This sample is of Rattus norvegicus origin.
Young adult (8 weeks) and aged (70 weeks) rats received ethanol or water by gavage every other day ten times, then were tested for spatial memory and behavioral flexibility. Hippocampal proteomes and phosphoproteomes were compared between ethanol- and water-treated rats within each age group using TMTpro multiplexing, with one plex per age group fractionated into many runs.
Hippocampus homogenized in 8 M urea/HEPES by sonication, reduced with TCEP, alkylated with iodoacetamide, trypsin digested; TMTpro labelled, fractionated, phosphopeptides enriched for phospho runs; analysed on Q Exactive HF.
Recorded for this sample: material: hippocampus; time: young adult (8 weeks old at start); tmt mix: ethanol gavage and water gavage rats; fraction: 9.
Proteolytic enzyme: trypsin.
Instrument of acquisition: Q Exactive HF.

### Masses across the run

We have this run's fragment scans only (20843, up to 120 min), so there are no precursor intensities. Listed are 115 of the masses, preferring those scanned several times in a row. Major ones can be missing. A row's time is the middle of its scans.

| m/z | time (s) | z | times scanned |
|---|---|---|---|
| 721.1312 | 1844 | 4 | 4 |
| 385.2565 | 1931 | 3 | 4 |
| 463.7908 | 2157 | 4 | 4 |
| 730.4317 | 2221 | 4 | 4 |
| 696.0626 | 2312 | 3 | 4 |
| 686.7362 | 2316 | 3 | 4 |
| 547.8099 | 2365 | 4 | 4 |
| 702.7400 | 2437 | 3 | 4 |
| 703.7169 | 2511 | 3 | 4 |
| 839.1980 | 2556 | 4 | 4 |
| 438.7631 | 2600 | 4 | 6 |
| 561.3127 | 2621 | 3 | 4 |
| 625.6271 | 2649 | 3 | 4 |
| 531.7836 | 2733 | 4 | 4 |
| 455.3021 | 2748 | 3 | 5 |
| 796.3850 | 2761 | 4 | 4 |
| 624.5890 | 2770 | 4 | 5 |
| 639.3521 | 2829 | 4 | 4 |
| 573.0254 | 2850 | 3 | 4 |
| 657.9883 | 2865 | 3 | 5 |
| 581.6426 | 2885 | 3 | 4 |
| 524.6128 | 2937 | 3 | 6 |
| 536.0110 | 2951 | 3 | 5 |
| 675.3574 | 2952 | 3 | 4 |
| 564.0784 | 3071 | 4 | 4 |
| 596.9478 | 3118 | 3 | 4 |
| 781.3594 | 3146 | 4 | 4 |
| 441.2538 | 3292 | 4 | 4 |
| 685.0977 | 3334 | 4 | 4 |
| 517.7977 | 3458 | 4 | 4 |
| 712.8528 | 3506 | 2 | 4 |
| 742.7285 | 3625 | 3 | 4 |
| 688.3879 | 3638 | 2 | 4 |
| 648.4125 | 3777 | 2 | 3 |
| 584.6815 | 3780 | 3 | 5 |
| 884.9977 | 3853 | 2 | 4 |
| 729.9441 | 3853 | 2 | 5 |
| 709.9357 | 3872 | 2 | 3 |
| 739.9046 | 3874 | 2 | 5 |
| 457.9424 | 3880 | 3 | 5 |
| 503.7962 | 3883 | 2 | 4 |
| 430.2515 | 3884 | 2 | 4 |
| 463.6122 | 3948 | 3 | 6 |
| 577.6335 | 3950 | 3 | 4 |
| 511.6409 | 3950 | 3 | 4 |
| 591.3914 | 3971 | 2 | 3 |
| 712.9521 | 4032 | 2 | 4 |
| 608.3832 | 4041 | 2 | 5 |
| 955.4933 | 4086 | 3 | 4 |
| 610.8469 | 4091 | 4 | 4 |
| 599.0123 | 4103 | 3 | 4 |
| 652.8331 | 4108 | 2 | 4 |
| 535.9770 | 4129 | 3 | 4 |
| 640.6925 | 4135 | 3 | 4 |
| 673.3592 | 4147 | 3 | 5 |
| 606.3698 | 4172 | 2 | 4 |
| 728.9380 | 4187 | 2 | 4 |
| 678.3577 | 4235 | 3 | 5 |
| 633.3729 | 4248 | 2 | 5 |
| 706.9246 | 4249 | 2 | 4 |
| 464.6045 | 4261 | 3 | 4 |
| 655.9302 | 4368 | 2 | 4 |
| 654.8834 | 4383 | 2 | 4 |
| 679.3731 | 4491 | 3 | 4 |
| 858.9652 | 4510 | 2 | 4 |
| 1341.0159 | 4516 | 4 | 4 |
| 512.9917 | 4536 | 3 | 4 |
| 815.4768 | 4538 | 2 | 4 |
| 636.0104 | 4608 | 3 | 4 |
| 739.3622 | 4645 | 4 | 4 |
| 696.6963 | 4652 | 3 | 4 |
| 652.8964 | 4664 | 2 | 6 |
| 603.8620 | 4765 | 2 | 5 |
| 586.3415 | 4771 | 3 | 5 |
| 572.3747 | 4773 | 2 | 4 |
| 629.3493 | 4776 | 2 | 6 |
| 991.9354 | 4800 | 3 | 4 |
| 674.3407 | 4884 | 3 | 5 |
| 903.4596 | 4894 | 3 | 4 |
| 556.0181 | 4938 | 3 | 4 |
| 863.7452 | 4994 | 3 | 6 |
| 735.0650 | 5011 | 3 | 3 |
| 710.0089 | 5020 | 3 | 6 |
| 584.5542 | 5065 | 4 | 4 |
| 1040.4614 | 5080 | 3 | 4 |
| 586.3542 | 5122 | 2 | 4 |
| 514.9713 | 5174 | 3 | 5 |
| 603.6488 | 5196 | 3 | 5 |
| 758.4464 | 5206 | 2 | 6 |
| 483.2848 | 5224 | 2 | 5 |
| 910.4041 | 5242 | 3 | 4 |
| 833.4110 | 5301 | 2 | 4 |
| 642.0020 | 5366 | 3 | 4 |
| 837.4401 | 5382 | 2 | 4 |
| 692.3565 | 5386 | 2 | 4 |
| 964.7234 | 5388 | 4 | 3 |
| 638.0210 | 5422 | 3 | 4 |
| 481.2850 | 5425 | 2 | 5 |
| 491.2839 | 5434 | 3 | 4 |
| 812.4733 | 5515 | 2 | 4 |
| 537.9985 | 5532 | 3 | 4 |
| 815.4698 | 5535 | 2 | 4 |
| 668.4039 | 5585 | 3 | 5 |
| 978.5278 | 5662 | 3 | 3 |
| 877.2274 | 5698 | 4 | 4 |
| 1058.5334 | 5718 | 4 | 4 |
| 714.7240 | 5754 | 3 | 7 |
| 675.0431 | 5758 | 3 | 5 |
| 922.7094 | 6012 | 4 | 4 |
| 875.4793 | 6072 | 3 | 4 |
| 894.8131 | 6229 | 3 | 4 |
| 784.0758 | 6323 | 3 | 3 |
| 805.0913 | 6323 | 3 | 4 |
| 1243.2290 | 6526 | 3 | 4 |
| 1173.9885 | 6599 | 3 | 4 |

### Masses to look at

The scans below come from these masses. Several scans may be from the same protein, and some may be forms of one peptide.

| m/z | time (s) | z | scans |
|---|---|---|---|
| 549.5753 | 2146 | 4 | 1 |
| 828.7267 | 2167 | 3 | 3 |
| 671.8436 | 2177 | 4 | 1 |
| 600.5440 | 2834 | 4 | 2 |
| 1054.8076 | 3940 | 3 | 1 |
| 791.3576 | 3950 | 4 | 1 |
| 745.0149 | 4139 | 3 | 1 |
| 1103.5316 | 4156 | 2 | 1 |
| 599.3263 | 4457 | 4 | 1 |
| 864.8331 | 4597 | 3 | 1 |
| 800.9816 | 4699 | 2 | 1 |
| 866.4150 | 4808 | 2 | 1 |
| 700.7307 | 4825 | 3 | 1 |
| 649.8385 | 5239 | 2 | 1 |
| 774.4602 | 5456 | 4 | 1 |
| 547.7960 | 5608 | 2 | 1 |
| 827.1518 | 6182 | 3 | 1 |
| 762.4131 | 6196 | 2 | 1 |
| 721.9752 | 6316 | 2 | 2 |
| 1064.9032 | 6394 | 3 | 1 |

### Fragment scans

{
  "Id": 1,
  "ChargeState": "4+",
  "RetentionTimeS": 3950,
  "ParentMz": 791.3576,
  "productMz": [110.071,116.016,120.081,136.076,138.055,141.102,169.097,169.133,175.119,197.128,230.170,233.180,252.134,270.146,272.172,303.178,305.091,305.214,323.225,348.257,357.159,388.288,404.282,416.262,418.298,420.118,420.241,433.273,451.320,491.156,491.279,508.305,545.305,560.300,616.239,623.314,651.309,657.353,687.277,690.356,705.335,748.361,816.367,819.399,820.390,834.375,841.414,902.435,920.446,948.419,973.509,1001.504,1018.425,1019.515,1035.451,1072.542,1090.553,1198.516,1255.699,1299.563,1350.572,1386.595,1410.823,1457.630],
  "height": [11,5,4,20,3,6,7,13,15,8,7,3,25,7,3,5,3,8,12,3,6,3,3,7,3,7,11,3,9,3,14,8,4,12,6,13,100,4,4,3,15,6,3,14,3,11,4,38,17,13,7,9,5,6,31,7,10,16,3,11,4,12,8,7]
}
Explained peaks: [(175.119, "y1"), (303.178, "y2"), (416.262, "y3"), (545.305, "y4"), (705.335, "y5"), (834.375, "y6"), (948.419, "y7"), (1035.451, "y8"), (1198.516, "y9"), (1299.563, "y10"), (1386.595, "y11"), (1457.630, "y12"), (420.241, "b1"), (491.279, "b2"), (651.309, "b3"), (748.361, "b4"), (819.399, "b5"), (920.446, "b6"), (1019.515, "b7"), (1090.553, "b8"), (816.367, "y6-18"), (1018.425, "y8-17"), (902.435, "b6-18"), (1001.504, "b7-18"), (1072.542, "b8-18"), (623.314, "a3"), (141.102, "int(PA-28)"), (169.097, "int(PA)"), (169.133, "int(PV-28)"), (197.128, "int(PV)"), (252.134, "int(PAT-18)"), (270.146, "int(PAT)"), (305.091, "int(C[Carbamidomethyl]GS)"), (357.159, "int(PVC[Carbamidomethyl])"), (420.118, "int(C[Carbamidomethyl]GSD)"), (491.156, "int(SNEC[Carbamidomethyl])"), (616.239, "int(PVC[Carbamidomethyl]GSD)"), (136.076, "immonium Y"), (305.214, "tag ion")]
Potential peptides: {"[TMTpro]-N[Deamidated]AC[Carbamidomethyl]PATVAPVC[Carbamidomethyl]GSDASTYSNEC[Carbamidomethyl]ELQR": "confident, 99%"}
Protein: Agrin (Agrn, P25304)

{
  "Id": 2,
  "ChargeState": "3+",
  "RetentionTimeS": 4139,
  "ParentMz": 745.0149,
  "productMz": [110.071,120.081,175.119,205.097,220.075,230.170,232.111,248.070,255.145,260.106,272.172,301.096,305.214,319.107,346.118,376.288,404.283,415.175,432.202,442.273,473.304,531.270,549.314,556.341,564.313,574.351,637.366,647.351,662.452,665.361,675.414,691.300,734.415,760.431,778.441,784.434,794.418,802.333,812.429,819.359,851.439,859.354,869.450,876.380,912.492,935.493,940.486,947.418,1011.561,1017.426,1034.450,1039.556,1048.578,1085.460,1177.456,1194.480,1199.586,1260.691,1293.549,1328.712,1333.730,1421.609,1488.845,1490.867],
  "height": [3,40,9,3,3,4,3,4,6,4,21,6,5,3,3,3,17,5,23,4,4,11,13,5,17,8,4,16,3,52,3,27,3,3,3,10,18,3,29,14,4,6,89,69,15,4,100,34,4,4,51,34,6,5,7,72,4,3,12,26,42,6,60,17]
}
Explained peaks: [(175.119, "y1"), (272.172, "y2"), (432.202, "y3"), (531.270, "y4"), (691.300, "y5"), (819.359, "y6"), (876.380, "y7"), (947.418, "y8"), (1034.450, "y9"), (1194.480, "y10"), (1293.549, "y11"), (1421.609, "y13"), (404.283, "b1"), (564.313, "b2"), (665.361, "b3"), (812.429, "b4"), (869.450, "b5"), (940.486, "b6"), (1039.556, "b7"), (1199.586, "b8"), (255.145, "y2-17"), (415.175, "y3-17"), (802.333, "y6-17"), (859.354, "y7-17"), (1017.426, "y9-17"), (1177.456, "y10-17"), (647.351, "b3-18"), (794.418, "b4-18"), (851.439, "b5-18"), (376.288, "a1"), (637.366, "a3"), (784.434, "a4"), (912.492, "a6"), (1011.561, "a7"), (205.097, "int(FG)"), (220.075, "int(C[Carbamidomethyl]S-28)"), (232.111, "int(VC[Carbamidomethyl]-28)"), (248.070, "int(C[Carbamidomethyl]S)"), (260.106, "int(VC[Carbamidomethyl])"), (301.096, "int(C[Carbamidomethyl]SA-18)"), (319.107, "int(C[Carbamidomethyl]SA)"), (346.118, "int(GQC[Carbamidomethyl])"), (120.081, "immonium F"), (305.214, "tag ion")]
Potential peptides: {"[TMTpro]-VC[Carbamidomethyl]TFGAVC[Carbamidomethyl]SAGQC[Carbamidomethyl]VC[Carbamidomethyl]PR": "confident, 99%"}
Protein: Agrin (Agrn, P25304)

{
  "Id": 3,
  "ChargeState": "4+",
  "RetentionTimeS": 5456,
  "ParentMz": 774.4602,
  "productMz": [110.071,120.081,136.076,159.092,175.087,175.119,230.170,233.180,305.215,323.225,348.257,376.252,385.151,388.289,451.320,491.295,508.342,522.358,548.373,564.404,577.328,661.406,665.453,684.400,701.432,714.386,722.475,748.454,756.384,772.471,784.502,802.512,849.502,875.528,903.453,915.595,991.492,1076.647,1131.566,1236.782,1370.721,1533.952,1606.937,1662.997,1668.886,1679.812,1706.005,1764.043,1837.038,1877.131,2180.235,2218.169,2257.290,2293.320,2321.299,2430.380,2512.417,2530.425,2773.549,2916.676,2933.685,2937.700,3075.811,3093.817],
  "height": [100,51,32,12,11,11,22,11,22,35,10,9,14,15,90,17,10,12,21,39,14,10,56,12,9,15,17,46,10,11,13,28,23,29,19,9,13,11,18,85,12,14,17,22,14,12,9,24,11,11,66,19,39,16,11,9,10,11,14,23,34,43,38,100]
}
Explained peaks: [(451.320, "y1"), (564.404, "y2"), (665.453, "y3"), (802.512, "y4"), (915.595, "y5"), (376.252, "b1"), (1236.782, "b6"), (1533.952, "b9"), (1662.997, "b10"), (1764.043, "b11"), (1877.131, "b12"), (2180.235, "b15"), (2293.320, "b16"), (2430.380, "b17"), (784.502, "y4-18"), (348.257, "a1"), (110.071, "immonium H"), (305.215, "tag ion")]
Potential peptides: {"[TMTpro]-AVESLK[TMTpro]PSIETLSTDLHTIK[TMTpro]": "confident, 99%"}
Protein: ArfGAP with SH3 domain, ankyrin repeat and PH domain 2 (Asap2, A0A8I6GLF1)

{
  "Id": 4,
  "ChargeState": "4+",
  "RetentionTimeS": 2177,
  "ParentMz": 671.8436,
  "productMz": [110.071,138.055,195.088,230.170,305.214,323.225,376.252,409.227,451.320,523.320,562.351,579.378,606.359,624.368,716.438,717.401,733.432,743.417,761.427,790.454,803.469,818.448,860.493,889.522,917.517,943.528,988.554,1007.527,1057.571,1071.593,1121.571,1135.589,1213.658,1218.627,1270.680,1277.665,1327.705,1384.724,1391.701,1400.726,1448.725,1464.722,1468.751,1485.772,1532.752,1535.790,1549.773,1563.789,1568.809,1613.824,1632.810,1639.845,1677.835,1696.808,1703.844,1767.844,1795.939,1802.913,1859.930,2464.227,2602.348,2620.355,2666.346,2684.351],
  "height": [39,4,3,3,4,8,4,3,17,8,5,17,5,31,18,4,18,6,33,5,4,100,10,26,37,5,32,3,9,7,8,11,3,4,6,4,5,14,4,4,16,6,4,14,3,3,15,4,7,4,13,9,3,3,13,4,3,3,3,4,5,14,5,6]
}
Explained peaks: [(451.320, "y1"), (579.378, "y2"), (716.438, "y3"), (803.469, "y4"), (860.493, "y5"), (1007.527, "y6"), (1121.571, "y7"), (1277.665, "y9"), (1391.701, "y11"), (1448.725, "y12"), (1549.773, "y13"), (1696.808, "y14"), (1767.844, "y15"), (376.252, "b1"), (523.320, "b2"), (624.368, "b3"), (761.427, "b4"), (818.448, "b5"), (917.517, "b6"), (988.554, "b7"), (1135.589, "b8"), (1464.722, "b13"), (1563.789, "b14"), (1677.835, "b15"), (562.351, "y2-17"), (943.528, "y6-64"), (1057.571, "y7-64"), (1213.658, "y9-64"), (1270.680, "y10-64"), (1327.705, "y11-64"), (1384.724, "y12-64"), (1485.772, "y13-64"), (1532.752, "y13-17"), (1632.810, "y14-64"), (1703.844, "y15-64"), (1802.913, "y16-64"), (1859.930, "y17-64"), (606.359, "b3-18"), (743.417, "b4-18"), (1071.593, "b8-64"), (1218.627, "b9-18"), (1400.726, "b13-64"), (733.432, "a4"), (790.454, "a5"), (889.522, "a6"), (1535.790, "a14"), (2684.351, "prec"), (195.088, "int(HG)"), (110.071, "immonium H"), (305.214, "tag ion")]
Potential peptides: {"[TMTpro]-AFTHGVAM[Oxidation]TGGGGVNM[Oxidation]GSHQK[TMTpro]": "confident, 99%"}
Protein: Gamma-adducin (Add3, Q62847)

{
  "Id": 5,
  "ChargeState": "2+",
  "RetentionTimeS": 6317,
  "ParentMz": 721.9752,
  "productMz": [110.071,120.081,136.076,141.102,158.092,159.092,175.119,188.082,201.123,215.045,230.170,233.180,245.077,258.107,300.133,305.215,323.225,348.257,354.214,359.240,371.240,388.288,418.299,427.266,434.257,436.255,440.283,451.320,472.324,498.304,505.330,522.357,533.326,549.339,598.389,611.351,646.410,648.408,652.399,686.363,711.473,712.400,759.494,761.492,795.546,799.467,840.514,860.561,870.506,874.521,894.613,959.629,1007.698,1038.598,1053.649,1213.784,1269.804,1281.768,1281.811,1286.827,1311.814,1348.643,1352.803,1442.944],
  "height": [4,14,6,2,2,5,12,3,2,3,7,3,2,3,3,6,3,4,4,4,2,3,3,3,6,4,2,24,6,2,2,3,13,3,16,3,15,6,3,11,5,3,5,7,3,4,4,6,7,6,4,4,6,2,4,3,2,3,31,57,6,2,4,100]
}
Explained peaks: [(175.119, "y1"), (371.240, "y3"), (795.546, "y7"), (894.613, "y8"), (1007.698, "y9"), (436.255, "b1"), (549.339, "b2"), (648.408, "b3"), (761.492, "b4"), (860.561, "b5"), (959.629, "b6"), (158.092, "y1-17"), (354.214, "y3-17"), (1442.944, "prec"), (305.215, "tag ion")]
Potential peptides: {"[TMTpro]-MLVIVVLPVR": "probable, 90%"}
Protein: RCR-type E3 ubiquitin transferase (Mycbp2, A0A8I6A2N3)

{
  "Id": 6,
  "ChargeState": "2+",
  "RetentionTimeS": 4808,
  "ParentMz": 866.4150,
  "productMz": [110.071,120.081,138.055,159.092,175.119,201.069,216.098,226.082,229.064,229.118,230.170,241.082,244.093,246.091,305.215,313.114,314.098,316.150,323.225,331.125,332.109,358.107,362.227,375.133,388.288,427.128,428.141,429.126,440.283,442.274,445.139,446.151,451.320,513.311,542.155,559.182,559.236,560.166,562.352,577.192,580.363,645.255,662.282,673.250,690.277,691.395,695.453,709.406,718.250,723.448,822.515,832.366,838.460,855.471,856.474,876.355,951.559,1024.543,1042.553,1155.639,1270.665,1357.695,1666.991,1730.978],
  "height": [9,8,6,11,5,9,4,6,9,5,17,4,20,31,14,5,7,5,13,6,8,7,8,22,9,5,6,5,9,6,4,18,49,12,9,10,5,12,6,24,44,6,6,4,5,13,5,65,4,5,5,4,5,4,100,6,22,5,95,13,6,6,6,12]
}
Explained peaks: [(451.320, "y1"), (580.363, "y2"), (709.406, "y3"), (856.474, "y4"), (1042.553, "y5"), (1155.639, "y6"), (1270.665, "y7"), (1357.695, "y8"), (246.091, "b2"), (375.133, "b3"), (577.192, "b5"), (690.277, "b6"), (876.355, "b7"), (562.352, "y2-18"), (691.395, "y3-18"), (838.460, "y4-18"), (1024.543, "y5-18"), (229.064, "b2-17"), (358.107, "b3-17"), (445.139, "b4-17"), (559.182, "b5-18"), (560.166, "b5-17"), (673.250, "b6-17"), (662.282, "a6"), (216.098, "int(NE-28)"), (226.082, "int(NE-18)"), (229.118, "int(DI)"), (244.093, "int(NE)"), (313.114, "int(NES-18)"), (314.098, "int(ESD-18)"), (316.150, "int(SDI)"), (331.125, "int(NES)"), (332.109, "int(ESD)"), (446.151, "int(NESD)"), (120.081, "immonium F"), (159.092, "immonium W"), (305.215, "tag ion")]
Potential peptides: {"MNESDIWFEEK[TMTpro]": "confident, 99%"}
Protein: Sorting nexin-1 (Snx1, Q99N27)

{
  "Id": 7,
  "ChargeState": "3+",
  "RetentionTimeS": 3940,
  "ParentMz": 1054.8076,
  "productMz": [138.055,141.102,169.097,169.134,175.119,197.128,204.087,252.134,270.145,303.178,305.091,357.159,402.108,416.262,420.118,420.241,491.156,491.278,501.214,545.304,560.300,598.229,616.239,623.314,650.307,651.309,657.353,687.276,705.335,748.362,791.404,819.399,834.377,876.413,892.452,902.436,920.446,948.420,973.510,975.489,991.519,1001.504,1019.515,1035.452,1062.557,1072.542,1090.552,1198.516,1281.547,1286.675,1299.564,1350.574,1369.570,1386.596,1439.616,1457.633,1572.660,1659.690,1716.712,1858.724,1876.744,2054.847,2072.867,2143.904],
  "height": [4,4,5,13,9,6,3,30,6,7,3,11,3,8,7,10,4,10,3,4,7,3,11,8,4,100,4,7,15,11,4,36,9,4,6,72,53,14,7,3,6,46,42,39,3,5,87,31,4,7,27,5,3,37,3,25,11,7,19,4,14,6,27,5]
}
The same neutral mass as scan 1, at another charge and at about the same time. Shared peaks include scan 1's y5, y6, y7, y8, y9, y10, y11 and y12.
Explained peaks: [(175.119, "y1"), (303.178, "y2"), (416.262, "y3"), (545.304, "y4"), (705.335, "y5"), (834.377, "y6"), (948.420, "y7"), (1035.452, "y8"), (1198.516, "y9"), (1299.564, "y10"), (1386.596, "y11"), (1457.633, "y12"), (1572.660, "y13"), (1659.690, "y14"), (1716.712, "y15"), (1876.744, "y16"), (2072.867, "y18"), (2143.904, "y19"), (420.241, "b1"), (491.278, "b2"), (651.309, "b3"), (748.362, "b4"), (819.399, "b5"), (920.446, "b6"), (1019.515, "b7"), (1090.552, "b8"), (1286.675, "b10"), (1281.547, "y10-18"), (1369.570, "y11-17"), (1439.616, "y12-18"), (1858.724, "y16-18"), (2054.847, "y18-18"), (902.436, "b6-18"), (1001.504, "b7-18"), (1072.542, "b8-18"), (623.314, "a3"), (791.404, "a5"), (892.452, "a6"), (991.519, "a7"), (1062.557, "a8"), (141.102, "int(PA-28)"), (169.097, "int(PA)"), (169.134, "int(PV-28)"), (197.128, "int(PV)"), (252.134, "int(PAT-18)"), (270.145, "int(PAT)"), (305.091, "int(C[Carbamidomethyl]GS)"), (357.159, "int(PVC[Carbamidomethyl])"), (420.118, "int(C[Carbamidomethyl]GSD)"), (491.156, "int(SNEC[Carbamidomethyl])"), (501.214, "int(PVC[Carbamidomethyl]GS)"), (616.239, "int(PVC[Carbamidomethyl]GSD)")]
Potential peptides: {"[TMTpro]-N[Deamidated]AC[Carbamidomethyl]PATVAPVC[Carbamidomethyl]GSDASTYSNEC[Carbamidomethyl]ELQR": "confident, 99%"}
Protein: Agrin (Agrn, P25304)

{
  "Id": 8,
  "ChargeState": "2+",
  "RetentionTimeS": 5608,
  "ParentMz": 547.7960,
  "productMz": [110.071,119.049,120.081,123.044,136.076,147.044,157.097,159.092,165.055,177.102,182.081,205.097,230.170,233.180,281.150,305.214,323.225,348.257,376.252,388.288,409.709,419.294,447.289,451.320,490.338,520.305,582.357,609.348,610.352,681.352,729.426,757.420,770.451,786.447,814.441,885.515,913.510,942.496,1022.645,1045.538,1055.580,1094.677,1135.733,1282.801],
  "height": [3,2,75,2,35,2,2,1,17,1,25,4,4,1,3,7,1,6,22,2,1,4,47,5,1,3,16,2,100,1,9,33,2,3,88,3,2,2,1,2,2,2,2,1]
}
Explained peaks: [(182.081, "y1"), (281.150, "y2"), (376.252, "b1"), (447.289, "b2"), (610.352, "b3"), (757.420, "b4"), (814.441, "b5"), (913.510, "b6"), (348.257, "a1"), (419.294, "a2"), (582.357, "a3"), (729.426, "a4"), (786.447, "a5"), (885.515, "a6"), (157.097, "int(GV)"), (177.102, "int(FG-28)"), (205.097, "int(FG)"), (120.081, "immonium F"), (136.076, "immonium Y"), (305.214, "tag ion")]
Potential peptides: {"[TMTpro]-AAYFGVY": "confident, 99%"}
Protein: ADP/ATP translocase 1 (Slc25a4, Q05962)

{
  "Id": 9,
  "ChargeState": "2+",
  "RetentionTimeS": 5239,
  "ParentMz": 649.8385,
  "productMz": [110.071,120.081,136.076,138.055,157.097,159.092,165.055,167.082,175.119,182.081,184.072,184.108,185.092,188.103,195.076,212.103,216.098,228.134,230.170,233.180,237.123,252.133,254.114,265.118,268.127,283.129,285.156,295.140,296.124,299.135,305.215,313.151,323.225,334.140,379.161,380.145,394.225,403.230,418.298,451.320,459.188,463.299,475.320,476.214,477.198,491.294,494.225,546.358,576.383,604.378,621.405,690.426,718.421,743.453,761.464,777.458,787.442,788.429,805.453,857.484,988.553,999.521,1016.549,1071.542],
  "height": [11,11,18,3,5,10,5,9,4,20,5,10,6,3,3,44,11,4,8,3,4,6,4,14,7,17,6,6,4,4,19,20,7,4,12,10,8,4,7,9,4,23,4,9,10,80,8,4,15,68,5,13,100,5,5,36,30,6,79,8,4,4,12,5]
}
Explained peaks: [(182.081, "y1"), (283.129, "y2"), (494.225, "y4"), (491.294, "b1"), (604.378, "b2"), (718.421, "b3"), (805.453, "b4"), (1016.549, "b6"), (265.118, "y2-18"), (379.161, "y3-18"), (380.145, "y3-17"), (476.214, "y4-18"), (477.198, "y4-17"), (787.442, "b4-18"), (788.429, "b4-17"), (999.521, "b6-17"), (463.299, "a1"), (576.383, "a2"), (690.426, "a3"), (777.458, "a4"), (988.553, "a6"), (157.097, "int(SP-28)"), (167.082, "int(SP-18)"), (184.108, "int(PN-28)"), (185.092, "int(SP)"), (188.103, "int(NT-28)"), (212.103, "int(PN)"), (216.098, "int(NT)"), (228.134, "int(LN)"), (295.140, "int(PNT-18)"), (299.135, "int(NSP)"), (313.151, "int(PNT)"), (136.076, "immonium Y"), (159.092, "immonium W"), (305.215, "tag ion")]
Potential peptides: {"[TMTpro]-WLNSPNTY": "confident, 99%"}
Protein: Gamma-adducin (Add3, Q62847)

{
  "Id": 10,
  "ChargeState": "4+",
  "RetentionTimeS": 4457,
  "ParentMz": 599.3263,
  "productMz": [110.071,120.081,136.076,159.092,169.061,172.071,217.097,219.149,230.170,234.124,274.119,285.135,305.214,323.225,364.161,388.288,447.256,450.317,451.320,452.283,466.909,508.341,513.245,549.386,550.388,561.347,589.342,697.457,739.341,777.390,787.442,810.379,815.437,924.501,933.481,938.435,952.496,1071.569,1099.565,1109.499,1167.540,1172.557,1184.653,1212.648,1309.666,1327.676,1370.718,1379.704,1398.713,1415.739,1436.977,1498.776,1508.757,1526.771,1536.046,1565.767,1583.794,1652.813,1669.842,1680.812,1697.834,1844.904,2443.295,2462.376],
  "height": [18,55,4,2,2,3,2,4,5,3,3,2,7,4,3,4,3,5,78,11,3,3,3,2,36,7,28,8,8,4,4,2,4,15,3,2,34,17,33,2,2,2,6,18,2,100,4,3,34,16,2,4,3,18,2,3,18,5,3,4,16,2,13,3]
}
Explained peaks: [(451.320, "y1"), (550.388, "y2"), (697.457, "y3"), (452.283, "b1"), (589.342, "b2"), (815.437, "b4"), (952.496, "b5"), (1099.565, "b6"), (1212.648, "b7"), (1327.676, "b8"), (1398.713, "b9"), (466.909, "b9(3+)"), (1526.771, "b10"), (1583.794, "b11"), (1697.834, "b12"), (1844.904, "b13"), (1309.666, "b8-18"), (1508.757, "b10-18"), (1680.812, "b12-17"), (561.347, "a2"), (787.442, "a4"), (924.501, "a5"), (1071.569, "a6"), (1184.653, "a7"), (1370.718, "a9"), (1498.776, "a10"), (1669.842, "a12"), (172.071, "int(GN)"), (285.135, "int(HF)"), (364.161, "int(HPE)"), (513.245, "int(HFLD)"), (739.341, "int(PEHFLD)"), (110.071, "immonium H"), (120.081, "immonium F"), (305.214, "tag ion")]
Potential peptides: {"[TMTpro]-FHPEHFLDAQGNFVK[TMTpro]": "confident, 99%"}
Protein: Cytochrome P450 2D26 (Cyp2d26, P10634) (or a close relative)

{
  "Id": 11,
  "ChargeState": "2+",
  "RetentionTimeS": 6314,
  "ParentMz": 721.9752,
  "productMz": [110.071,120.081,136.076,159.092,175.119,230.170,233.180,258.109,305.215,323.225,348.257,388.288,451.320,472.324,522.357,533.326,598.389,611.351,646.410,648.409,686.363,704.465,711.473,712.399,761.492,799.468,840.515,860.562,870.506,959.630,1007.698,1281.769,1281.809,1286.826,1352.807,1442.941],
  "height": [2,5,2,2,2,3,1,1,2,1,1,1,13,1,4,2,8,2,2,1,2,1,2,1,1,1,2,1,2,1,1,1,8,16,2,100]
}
The same precursor as scan 5 and at about the same time. Shared peaks include that scan's b3, b4, b5, b6, y1 and y9.
Explained peaks: [(175.119, "y1"), (1007.698, "y9"), (648.409, "b3"), (761.492, "b4"), (860.562, "b5"), (959.630, "b6"), (1442.941, "prec"), (305.215, "tag ion")]
Potential peptides: {"[TMTpro]-MLVIVVLPVR": "probable, 90%"}
Protein: RCR-type E3 ubiquitin transferase (Mycbp2, A0A8I6A2N3)

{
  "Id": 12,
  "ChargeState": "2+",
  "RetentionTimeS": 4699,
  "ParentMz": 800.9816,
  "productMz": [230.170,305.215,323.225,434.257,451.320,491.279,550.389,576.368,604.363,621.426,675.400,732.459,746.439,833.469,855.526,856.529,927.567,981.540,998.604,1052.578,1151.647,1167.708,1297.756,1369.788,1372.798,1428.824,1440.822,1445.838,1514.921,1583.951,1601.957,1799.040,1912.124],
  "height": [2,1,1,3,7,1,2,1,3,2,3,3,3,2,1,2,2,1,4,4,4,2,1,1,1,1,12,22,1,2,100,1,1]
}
Explained peaks: [(451.320, "y1"), (550.389, "y2"), (621.426, "y3"), (855.526, "y5"), (1167.708, "y9"), (434.257, "b1"), (491.279, "b2"), (604.363, "b3"), (675.400, "b4"), (746.439, "b5"), (833.469, "b6"), (576.368, "a3"), (305.215, "tag ion")]
Potential peptides: {"[TMTpro]-EGIAASFAVK[TMTpro]": "confident, 99%"}
Protein: eIF5-mimic protein 1 (Bzw2, Q9WTT7)

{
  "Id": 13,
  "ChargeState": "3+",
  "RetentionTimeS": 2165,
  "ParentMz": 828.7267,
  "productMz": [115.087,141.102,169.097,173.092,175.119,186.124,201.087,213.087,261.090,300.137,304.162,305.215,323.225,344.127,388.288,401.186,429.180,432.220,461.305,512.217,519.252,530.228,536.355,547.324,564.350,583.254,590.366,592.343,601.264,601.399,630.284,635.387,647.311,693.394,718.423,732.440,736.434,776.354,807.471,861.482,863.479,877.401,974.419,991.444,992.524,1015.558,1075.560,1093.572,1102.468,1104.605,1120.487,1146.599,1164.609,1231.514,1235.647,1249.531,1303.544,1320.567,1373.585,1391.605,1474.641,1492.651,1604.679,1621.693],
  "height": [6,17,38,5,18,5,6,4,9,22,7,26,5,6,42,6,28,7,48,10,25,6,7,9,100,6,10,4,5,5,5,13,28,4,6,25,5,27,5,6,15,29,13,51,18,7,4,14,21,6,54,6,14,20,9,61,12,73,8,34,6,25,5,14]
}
Explained peaks: [(175.119, "y1"), (304.162, "y2"), (432.220, "y3"), (519.252, "y4"), (647.311, "y5"), (776.354, "y6"), (877.401, "y7"), (991.444, "y8"), (1120.487, "y9"), (1249.531, "y10"), (1320.567, "y11"), (1391.605, "y12"), (1492.651, "y13"), (1621.693, "y14"), (564.350, "b2"), (732.440, "b4"), (863.479, "b5"), (992.524, "b6"), (1093.572, "b7"), (1164.609, "b8"), (1235.647, "b9"), (630.284, "y5-17"), (974.419, "y8-17"), (1102.468, "y9-18"), (1231.514, "y10-18"), (1303.544, "y11-17"), (1373.585, "y12-18"), (1474.641, "y13-18"), (1604.679, "y14-17"), (547.324, "b2-17"), (1075.560, "b7-18"), (1146.599, "b8-18"), (536.355, "a2"), (141.102, "int(PA-28)"), (169.097, "int(PA)"), (173.092, "int(TA)"), (201.087, "int(AE)"), (261.090, "int(ME)"), (300.137, "int(PAM)"), (429.180, "int(PAME)"), (530.228, "int(PAMET)"), (601.264, "int(PAMETA)"), (601.399, "int(K[TMTpro]PA)"), (305.215, "tag ion")]
Potential peptides: {"MK[TMTpro]PAMETAAEENTEQSQER": "confident, 99%"}
Protein: Neuronal membrane glycoprotein M6-b (Gpm6b, Q9JJK1)

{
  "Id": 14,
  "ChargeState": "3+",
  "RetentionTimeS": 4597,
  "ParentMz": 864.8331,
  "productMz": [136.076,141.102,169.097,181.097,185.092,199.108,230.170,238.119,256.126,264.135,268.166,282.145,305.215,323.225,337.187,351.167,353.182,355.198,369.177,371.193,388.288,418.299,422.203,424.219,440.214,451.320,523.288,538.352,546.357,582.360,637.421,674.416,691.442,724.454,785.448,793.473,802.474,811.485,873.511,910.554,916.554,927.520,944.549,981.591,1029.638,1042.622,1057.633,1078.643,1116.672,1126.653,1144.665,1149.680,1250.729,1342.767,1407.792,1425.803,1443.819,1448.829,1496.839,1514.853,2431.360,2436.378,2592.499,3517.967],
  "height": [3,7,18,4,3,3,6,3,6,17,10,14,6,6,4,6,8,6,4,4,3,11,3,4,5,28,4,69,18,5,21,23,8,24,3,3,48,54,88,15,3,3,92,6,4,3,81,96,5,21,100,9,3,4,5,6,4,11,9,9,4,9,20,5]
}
Explained peaks: [(451.320, "y1"), (538.352, "y2"), (637.421, "y3"), (724.454, "y4"), (811.485, "y5"), (910.554, "y6"), (981.591, "y7"), (1078.643, "y8"), (1149.680, "y9"), (1250.729, "y10"), (1448.829, "y12"), (418.299, "b1"), (546.357, "b2"), (674.416, "b3"), (802.474, "b4"), (873.511, "b5"), (944.549, "b6"), (1057.633, "b7"), (1144.665, "b8"), (1342.767, "b10"), (1443.819, "b11"), (1514.853, "b12"), (793.473, "y5-18"), (785.448, "b4-17"), (927.520, "b6-17"), (1126.653, "b8-18"), (1425.803, "b11-18"), (1496.839, "b12-18"), (916.554, "a6"), (1029.638, "a7"), (1116.672, "a8"), (2592.499, "prec"), (141.102, "int(AP-28)"), (169.097, "int(AP)"), (181.097, "int(PT-18)"), (185.092, "int(SP)"), (199.108, "int(PT)"), (268.166, "int(PAV)"), (355.198, "int(PAVS)"), (371.193, "int(PTTA)"), (305.215, "tag ion")]
Potential peptides: {"[TMTpro]-LQQQAALSPTTAPAVSSVSK[TMTpro]": "confident, 99%"}
Protein: GATA zinc finger domain containing 2B (Gatad2b, A0A0G2JZR6)

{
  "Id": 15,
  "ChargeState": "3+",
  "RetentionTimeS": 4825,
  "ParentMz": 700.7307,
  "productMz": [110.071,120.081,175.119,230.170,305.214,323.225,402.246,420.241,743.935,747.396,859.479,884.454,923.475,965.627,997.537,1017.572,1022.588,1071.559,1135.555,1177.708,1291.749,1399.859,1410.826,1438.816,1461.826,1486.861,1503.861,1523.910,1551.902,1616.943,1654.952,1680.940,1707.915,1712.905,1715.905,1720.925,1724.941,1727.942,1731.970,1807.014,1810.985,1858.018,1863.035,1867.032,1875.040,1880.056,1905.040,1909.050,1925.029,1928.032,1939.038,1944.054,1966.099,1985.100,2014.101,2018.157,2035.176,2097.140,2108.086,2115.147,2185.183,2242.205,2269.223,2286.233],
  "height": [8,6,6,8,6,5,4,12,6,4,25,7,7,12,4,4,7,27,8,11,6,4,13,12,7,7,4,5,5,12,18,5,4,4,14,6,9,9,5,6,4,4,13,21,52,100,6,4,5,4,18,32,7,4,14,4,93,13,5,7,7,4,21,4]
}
Explained peaks: [(175.119, "y1"), (402.246, "y4"), (923.475, "y8"), (1135.555, "y10"), (1680.940, "y12"), (420.241, "b1"), (965.627, "b3"), (1177.708, "b5"), (1291.749, "b6"), (1438.816, "b7"), (1551.902, "b8"), (859.479, "y8-64"), (1071.559, "y10-64"), (1503.861, "y11-64"), (1616.943, "y12-64"), (1909.050, "b12-17"), (1410.826, "a7"), (1523.910, "a8"), (120.081, "immonium F"), (305.214, "tag ion")]
Potential peptides: {"[TMTpro]-DIK[TMTpro]PDNFLM[Oxidation]GIGR": "probable, 90%"}
Protein: Casein kinase I isoform alpha (Csnk1a1, P97633)

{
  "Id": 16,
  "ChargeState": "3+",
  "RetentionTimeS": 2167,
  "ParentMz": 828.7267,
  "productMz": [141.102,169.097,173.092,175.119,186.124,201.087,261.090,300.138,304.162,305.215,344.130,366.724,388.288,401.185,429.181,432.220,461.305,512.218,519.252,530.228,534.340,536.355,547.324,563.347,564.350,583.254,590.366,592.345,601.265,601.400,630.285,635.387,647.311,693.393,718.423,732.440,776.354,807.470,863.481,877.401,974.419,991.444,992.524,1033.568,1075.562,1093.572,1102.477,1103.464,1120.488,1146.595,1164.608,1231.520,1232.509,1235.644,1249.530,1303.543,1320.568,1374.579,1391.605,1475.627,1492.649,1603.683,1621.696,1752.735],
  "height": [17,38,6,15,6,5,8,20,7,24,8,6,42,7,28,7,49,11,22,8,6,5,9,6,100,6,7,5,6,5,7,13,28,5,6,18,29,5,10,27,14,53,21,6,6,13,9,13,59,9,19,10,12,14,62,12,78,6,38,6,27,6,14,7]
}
The same precursor as scan 13 and at about the same time. Recurring here: that scan's y7, y8, y9, y10, y11, y12, y13 and y14.
Explained peaks: [(175.119, "y1"), (304.162, "y2"), (432.220, "y3"), (519.252, "y4"), (647.311, "y5"), (776.354, "y6"), (877.401, "y7"), (991.444, "y8"), (1120.488, "y9"), (1249.530, "y10"), (1320.568, "y11"), (1391.605, "y12"), (1492.649, "y13"), (1621.696, "y14"), (1752.735, "y15"), (564.350, "b2"), (732.440, "b4"), (366.724, "b4(2+)"), (863.481, "b5"), (992.524, "b6"), (1093.572, "b7"), (1164.608, "b8"), (1235.644, "b9"), (630.285, "y5-17"), (974.419, "y8-17"), (1102.477, "y9-18"), (1103.464, "y9-17"), (1231.520, "y10-18"), (1232.509, "y10-17"), (1303.543, "y11-17"), (1374.579, "y12-17"), (1475.627, "y13-17"), (1603.683, "y14-18"), (547.324, "b2-17"), (1075.562, "b7-18"), (1146.595, "b8-18"), (536.355, "a2"), (141.102, "int(PA-28)"), (169.097, "int(PA)"), (173.092, "int(TA)"), (201.087, "int(AE)"), (261.090, "int(ME)"), (300.138, "int(PAM)"), (429.181, "int(PAME)"), (530.228, "int(PAMET)"), (601.265, "int(PAMETA)"), (601.400, "int(K[TMTpro]PA)"), (305.215, "tag ion")]
Potential peptides: {"MK[TMTpro]PAMETAAEENTEQSQER": "probable, 95%"}
Protein: Neuronal membrane glycoprotein M6-b (Gpm6b, Q9JJK1)

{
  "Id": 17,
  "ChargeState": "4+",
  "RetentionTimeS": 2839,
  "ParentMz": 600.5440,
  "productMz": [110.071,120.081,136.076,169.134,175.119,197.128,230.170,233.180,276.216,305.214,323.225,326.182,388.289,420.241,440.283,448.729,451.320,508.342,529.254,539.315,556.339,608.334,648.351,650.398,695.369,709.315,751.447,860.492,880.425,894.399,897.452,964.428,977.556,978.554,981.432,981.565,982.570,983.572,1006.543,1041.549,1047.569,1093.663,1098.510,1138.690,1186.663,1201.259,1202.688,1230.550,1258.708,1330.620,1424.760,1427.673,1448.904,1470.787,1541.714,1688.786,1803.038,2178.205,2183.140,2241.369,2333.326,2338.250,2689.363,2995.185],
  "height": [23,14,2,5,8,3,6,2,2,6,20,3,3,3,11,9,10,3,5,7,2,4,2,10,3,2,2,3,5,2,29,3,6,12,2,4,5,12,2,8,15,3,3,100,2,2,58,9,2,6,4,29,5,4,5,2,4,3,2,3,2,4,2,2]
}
Explained peaks: [(175.119, "y1"), (529.254, "y4"), (448.729, "y7(2+)"), (1098.510, "y9"), (539.315, "b2"), (608.334, "b3-18"), (695.369, "b4-18"), (120.081, "immonium F"), (136.076, "immonium Y"), (305.214, "tag ion")]
Potential peptides: {"[TMTpro]-AYSSFNPVMSDPNRPPC[Carbamidomethyl]R": "probable, 90%"}
Protein: Carboxypeptidase E (Cpe, P15087)

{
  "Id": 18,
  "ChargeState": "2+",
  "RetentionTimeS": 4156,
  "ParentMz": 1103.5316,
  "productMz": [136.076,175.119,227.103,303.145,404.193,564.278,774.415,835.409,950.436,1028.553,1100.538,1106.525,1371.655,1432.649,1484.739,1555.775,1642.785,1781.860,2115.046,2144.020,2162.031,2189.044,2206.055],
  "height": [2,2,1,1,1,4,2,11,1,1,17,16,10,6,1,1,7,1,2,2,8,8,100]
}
Explained peaks: [(175.119, "y1"), (835.409, "y8"), (950.436, "y9"), (1106.525, "y11"), (1432.649, "y14"), (1642.785, "y16"), (564.278, "b4"), (774.415, "b6"), (1100.538, "b9"), (1371.655, "b12"), (1484.739, "b13"), (1555.775, "b14"), (1781.860, "y17-17"), (227.103, "b2-18"), (2206.055, "prec"), (136.076, "immonium Y")]
Potential peptides: {"[Acetyl]-TTYRPLPNDGVDLATSC[Carbamidomethyl]GAR": "probable, 90%"}
Protein: Signal-induced proliferation-associated 1 like 3 (Sipa1l3, F1LYG2)

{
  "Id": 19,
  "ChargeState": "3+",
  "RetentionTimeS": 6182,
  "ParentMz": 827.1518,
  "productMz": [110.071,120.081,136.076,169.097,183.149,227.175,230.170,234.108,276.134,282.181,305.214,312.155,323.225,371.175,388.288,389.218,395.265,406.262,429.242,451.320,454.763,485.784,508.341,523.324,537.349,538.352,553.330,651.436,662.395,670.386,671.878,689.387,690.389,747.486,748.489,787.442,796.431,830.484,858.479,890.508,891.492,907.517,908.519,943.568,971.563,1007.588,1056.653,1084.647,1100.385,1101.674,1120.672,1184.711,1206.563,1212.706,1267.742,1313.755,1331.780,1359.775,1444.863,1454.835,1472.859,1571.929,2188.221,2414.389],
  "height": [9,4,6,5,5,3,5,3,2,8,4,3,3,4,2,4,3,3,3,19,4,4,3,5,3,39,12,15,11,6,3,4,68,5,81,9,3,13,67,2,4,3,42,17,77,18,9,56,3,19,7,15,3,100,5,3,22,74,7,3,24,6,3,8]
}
Explained peaks: [(451.320, "y1"), (538.352, "y2"), (651.436, "y3"), (748.489, "y4"), (908.519, "y5"), (454.763, "y5(2+)"), (1007.588, "y6"), (1120.672, "y7"), (1267.742, "y8"), (406.262, "b1"), (553.330, "b2"), (690.389, "b3"), (787.442, "b4"), (858.479, "b5"), (971.563, "b6"), (1084.647, "b7"), (1212.706, "b8"), (1359.775, "b9"), (1472.859, "b10"), (1571.929, "b11"), (890.508, "y5-18"), (891.492, "y5-17"), (671.878, "b9-17(2+)"), (1454.835, "b10-18"), (662.395, "a3"), (830.484, "a5"), (943.568, "a6"), (1056.653, "a7"), (1184.711, "a8"), (1331.780, "a9"), (1444.863, "a10"), (169.097, "int(PA)"), (227.175, "int(LL)"), (276.134, "int(QF)"), (282.181, "int(PAL)"), (371.175, "int(C[Carbamidomethyl]PL)"), (389.218, "int(LQF)"), (395.265, "int(PALL)"), (523.324, "int(PALLQ)"), (110.071, "immonium H"), (120.081, "immonium F"), (305.214, "tag ion")]
Potential peptides: {"[TMTpro]-TFHPALLQFLVC[Carbamidomethyl]PLSK[TMTpro]": "confident, 99%"}
Protein: Protein preY, mitochondrial (Pyurf, Q5U1Z8)

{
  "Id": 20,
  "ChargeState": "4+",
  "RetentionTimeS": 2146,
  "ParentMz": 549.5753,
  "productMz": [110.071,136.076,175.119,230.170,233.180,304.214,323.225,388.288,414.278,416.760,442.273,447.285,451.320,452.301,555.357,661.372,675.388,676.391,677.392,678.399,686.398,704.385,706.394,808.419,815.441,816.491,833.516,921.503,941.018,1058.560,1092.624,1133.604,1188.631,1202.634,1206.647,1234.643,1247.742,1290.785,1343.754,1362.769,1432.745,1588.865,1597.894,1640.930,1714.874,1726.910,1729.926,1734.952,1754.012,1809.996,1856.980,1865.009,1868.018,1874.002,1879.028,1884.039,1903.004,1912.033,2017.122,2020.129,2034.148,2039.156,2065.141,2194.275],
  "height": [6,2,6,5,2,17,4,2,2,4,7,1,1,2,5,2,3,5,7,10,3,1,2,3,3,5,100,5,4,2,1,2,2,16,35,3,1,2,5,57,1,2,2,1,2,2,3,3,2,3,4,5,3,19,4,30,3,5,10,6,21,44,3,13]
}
Explained peaks: [(175.119, "y1"), (304.214, "y2(2+)"), (833.516, "y4"), (1640.930, "y8"), (1754.012, "y9"), (442.273, "b1"), (555.357, "b2"), (686.398, "b3"), (815.441, "b4"), (1247.742, "b5"), (1362.769, "b6"), (1588.865, "b8"), (816.491, "y4-17"), (414.278, "a1"), (808.419, "int(MEK[TMTpro]D)"), (110.071, "immonium H")]
Potential peptides: {"[TMTpro]-HLMEK[TMTpro]DPEK[TMTpro]R": "confident, 99%"}
Protein: Calcium/calmodulin-dependent protein kinase type 1 (Camk1, Q63450)

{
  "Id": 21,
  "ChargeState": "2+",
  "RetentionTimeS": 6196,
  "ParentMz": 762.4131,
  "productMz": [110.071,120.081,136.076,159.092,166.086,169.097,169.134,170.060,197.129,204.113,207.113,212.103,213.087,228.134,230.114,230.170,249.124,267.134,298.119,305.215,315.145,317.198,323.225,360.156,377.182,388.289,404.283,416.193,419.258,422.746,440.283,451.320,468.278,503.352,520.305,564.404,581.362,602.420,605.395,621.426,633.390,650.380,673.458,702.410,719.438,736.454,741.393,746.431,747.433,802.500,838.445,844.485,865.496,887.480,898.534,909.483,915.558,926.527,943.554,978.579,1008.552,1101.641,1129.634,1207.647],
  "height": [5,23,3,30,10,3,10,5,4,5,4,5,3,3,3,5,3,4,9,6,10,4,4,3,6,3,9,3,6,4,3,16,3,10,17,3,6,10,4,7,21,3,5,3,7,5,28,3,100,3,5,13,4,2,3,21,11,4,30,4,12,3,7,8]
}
Explained peaks: [(166.086, "y1"), (267.134, "y2"), (419.258, "b1"), (520.305, "b2"), (633.390, "b3"), (747.433, "b4"), (844.485, "b5"), (943.554, "b6"), (1129.634, "b7"), (249.124, "y2-18"), (377.182, "y3-18"), (926.527, "b6-17"), (605.395, "a3"), (719.438, "a4"), (915.558, "a6"), (1101.641, "a7"), (169.134, "int(PV-28)"), (197.129, "int(PV)"), (212.103, "int(NP)"), (228.134, "int(LN)"), (230.114, "int(QT)"), (315.145, "int(WQ)"), (416.193, "int(WQT)"), (120.081, "immonium F"), (159.092, "immonium W"), (305.215, "tag ion")]
Potential peptides: {"[TMTpro]-NTLNPVWQTF": "confident, 99%"}
Protein: Copine-5 (Cpne5, A0A8I6A0U5)

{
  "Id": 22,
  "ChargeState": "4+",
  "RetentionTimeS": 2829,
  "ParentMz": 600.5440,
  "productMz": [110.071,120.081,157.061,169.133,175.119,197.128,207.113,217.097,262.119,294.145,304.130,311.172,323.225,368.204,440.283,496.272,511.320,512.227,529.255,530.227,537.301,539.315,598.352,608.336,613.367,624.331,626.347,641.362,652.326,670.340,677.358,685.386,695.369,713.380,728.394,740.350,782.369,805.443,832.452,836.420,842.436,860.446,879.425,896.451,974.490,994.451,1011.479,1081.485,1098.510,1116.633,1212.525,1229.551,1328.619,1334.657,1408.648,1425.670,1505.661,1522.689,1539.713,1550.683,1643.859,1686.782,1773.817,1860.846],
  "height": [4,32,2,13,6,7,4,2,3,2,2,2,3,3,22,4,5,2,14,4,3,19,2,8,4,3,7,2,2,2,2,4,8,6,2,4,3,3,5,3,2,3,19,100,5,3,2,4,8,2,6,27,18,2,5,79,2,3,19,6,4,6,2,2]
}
The same precursor as scan 17 and at about the same time. Recurring here: scan 17's b2, y1, y4 and y9.
Explained peaks: [(175.119, "y1"), (529.255, "y4"), (896.451, "y7"), (1011.479, "y8"), (1098.510, "y9"), (1229.551, "y10"), (1328.619, "y11"), (1425.670, "y12"), (1539.713, "y13"), (1686.782, "y14"), (1773.817, "y15"), (1860.846, "y16"), (539.315, "b2"), (626.347, "b3"), (713.380, "b4"), (860.446, "b5"), (974.490, "b6"), (512.227, "y4-17"), (782.369, "y6-17"), (879.425, "y7-17"), (994.451, "y8-17"), (1081.485, "y9-17"), (1212.525, "y10-17"), (1408.648, "y12-17"), (1522.689, "y13-17"), (608.336, "b3-18"), (695.369, "b4-18"), (842.436, "b5-18"), (511.320, "a2"), (598.352, "a3"), (685.386, "a4"), (832.452, "a5"), (169.133, "int(PV-28)"), (197.128, "int(PV)"), (262.119, "int(FN)"), (311.172, "int(NPV)"), (368.204, "int(PNR)"), (530.227, "int(PVMSD)"), (120.081, "immonium F")]
Potential peptides: {"[TMTpro]-AYSSFNPVMSDPNRPPC[Carbamidomethyl]R": "confident, 99%"}
Protein: Carboxypeptidase E (Cpe, P15087)

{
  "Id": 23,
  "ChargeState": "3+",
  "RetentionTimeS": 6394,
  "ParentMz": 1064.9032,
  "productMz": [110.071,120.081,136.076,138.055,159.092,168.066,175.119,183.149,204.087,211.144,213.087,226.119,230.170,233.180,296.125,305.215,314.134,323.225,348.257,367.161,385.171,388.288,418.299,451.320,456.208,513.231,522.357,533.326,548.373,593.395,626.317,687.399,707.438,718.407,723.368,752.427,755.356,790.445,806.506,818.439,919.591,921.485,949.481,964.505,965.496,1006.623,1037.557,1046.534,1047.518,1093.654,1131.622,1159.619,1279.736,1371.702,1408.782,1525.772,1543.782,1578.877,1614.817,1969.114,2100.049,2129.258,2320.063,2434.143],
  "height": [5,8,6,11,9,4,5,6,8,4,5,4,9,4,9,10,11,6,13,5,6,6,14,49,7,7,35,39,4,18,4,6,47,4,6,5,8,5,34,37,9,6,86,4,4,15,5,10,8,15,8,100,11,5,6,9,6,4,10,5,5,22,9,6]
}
Explained peaks: [(451.320, "y1"), (522.357, "y2"), (593.395, "y3"), (707.438, "y4"), (806.506, "y5"), (919.591, "y6"), (1006.623, "y7"), (1093.654, "y8"), (1279.736, "y9"), (1408.782, "y10"), (1578.877, "y12"), (418.299, "b1"), (533.326, "b2"), (687.399, "b4"), (818.439, "b5"), (949.481, "b6"), (1046.534, "b7"), (1159.619, "b8"), (1371.702, "b10"), (1543.782, "b12"), (1614.817, "b13"), (2100.049, "b17"), (752.427, "y11-18(2+)"), (1525.772, "b12-18"), (790.445, "a5"), (921.485, "a6"), (1131.622, "a8"), (183.149, "int(PL-28)"), (211.144, "int(PL)"), (213.087, "int(DP)"), (296.125, "int(PDT-18)"), (314.134, "int(PDT)"), (385.171, "int(PDTA)"), (456.208, "int(PDTAA)"), (513.231, "int(PDTAAG)"), (159.092, "immonium W"), (305.215, "tag ion")]
Potential peptides: {"[TMTpro]-LDPGMMPLPDTAAGLEWSSLVNAAK[TMTpro]": "confident, 99%"}
Protein: Signal-induced proliferation-associated 1 like 3 (Sipa1l3, F1LYG2)

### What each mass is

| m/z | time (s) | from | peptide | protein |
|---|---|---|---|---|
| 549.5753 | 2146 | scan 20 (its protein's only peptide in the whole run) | [TMTpro]-HLMEK[TMTpro]DPEK[TMTpro]R | Camk1 (rests on one peptide) |
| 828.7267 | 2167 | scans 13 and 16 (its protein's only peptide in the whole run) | MK[TMTpro]PAMETAAEENTEQSQER | Gpm6b (rests on one peptide) |
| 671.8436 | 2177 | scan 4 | [TMTpro]-AFTHGVAM[Oxidation]TGGGGVNM[Oxidation]GSHQK[TMTpro] | Add3 |
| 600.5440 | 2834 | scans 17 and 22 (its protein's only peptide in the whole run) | [TMTpro]-AYSSFNPVMSDPNRPPC[Carbamidomethyl]R | Cpe (rests on one peptide) |
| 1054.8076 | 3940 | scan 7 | [TMTpro]-N[Deamidated]AC[Carbamidomethyl]PATVAPVC[Carbamidomethyl]GSDASTYSNEC[Carbamidomethyl]ELQR | Agrn |
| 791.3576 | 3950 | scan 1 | [TMTpro]-N[Deamidated]AC[Carbamidomethyl]PATVAPVC[Carbamidomethyl]GSDASTYSNEC[Carbamidomethyl]ELQR | Agrn |
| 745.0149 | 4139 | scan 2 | [TMTpro]-VC[Carbamidomethyl]TFGAVC[Carbamidomethyl]SAGQC[Carbamidomethyl]VC[Carbamidomethyl]PR | Agrn |
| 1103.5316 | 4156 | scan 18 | [Acetyl]-TTYRPLPNDGVDLATSC[Carbamidomethyl]GAR | Sipa1l3 |
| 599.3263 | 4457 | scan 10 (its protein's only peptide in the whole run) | [TMTpro]-FHPEHFLDAQGNFVK[TMTpro] | Cyp2d26 (or a close relative) (rests on one peptide) |
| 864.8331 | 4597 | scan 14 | [TMTpro]-LQQQAALSPTTAPAVSSVSK[TMTpro] | Gatad2b |
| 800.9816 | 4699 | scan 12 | [TMTpro]-EGIAASFAVK[TMTpro] | Bzw2 |
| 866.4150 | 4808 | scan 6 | MNESDIWFEEK[TMTpro] | Snx1 |
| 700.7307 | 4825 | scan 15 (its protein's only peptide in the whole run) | [TMTpro]-DIK[TMTpro]PDNFLM[Oxidation]GIGR | Csnk1a1 (rests on one peptide) |
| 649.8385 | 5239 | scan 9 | [TMTpro]-WLNSPNTY | Add3 |
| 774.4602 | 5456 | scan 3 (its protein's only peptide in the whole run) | [TMTpro]-AVESLK[TMTpro]PSIETLSTDLHTIK[TMTpro] | Asap2 (rests on one peptide) |
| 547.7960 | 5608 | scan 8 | [TMTpro]-AAYFGVY | Slc25a4 |
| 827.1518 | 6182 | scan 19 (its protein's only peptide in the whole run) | [TMTpro]-TFHPALLQFLVC[Carbamidomethyl]PLSK[TMTpro] | Pyurf (rests on one peptide) |
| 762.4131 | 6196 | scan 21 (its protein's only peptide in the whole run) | [TMTpro]-NTLNPVWQTF | Cpne5 (rests on one peptide) |
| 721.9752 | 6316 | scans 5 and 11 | [TMTpro]-MLVIVVLPVR | Mycbp2 |
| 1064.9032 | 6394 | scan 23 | [TMTpro]-LDPGMMPLPDTAAGLEWSSLVNAAK[TMTpro] | Sipa1l3 |

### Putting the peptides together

- Scans 1, 2 and 7: 2 peptides of Agrin (Agrn, P25304). These scans cover residues 95-120 and 501-517 of its 1959 residues.
- Scans 4 and 9: 2 peptides of Gamma-adducin (Add3, Q62847). These scans cover residues 343-363 and 439-446 of its 705 residues.
- Scans 18 and 23: 2 peptides of Signal-induced proliferation-associated 1 like 3 (Sipa1l3, F1LYG2). These scans cover residues 2-21 and 1629-1653 of its 1776 residues.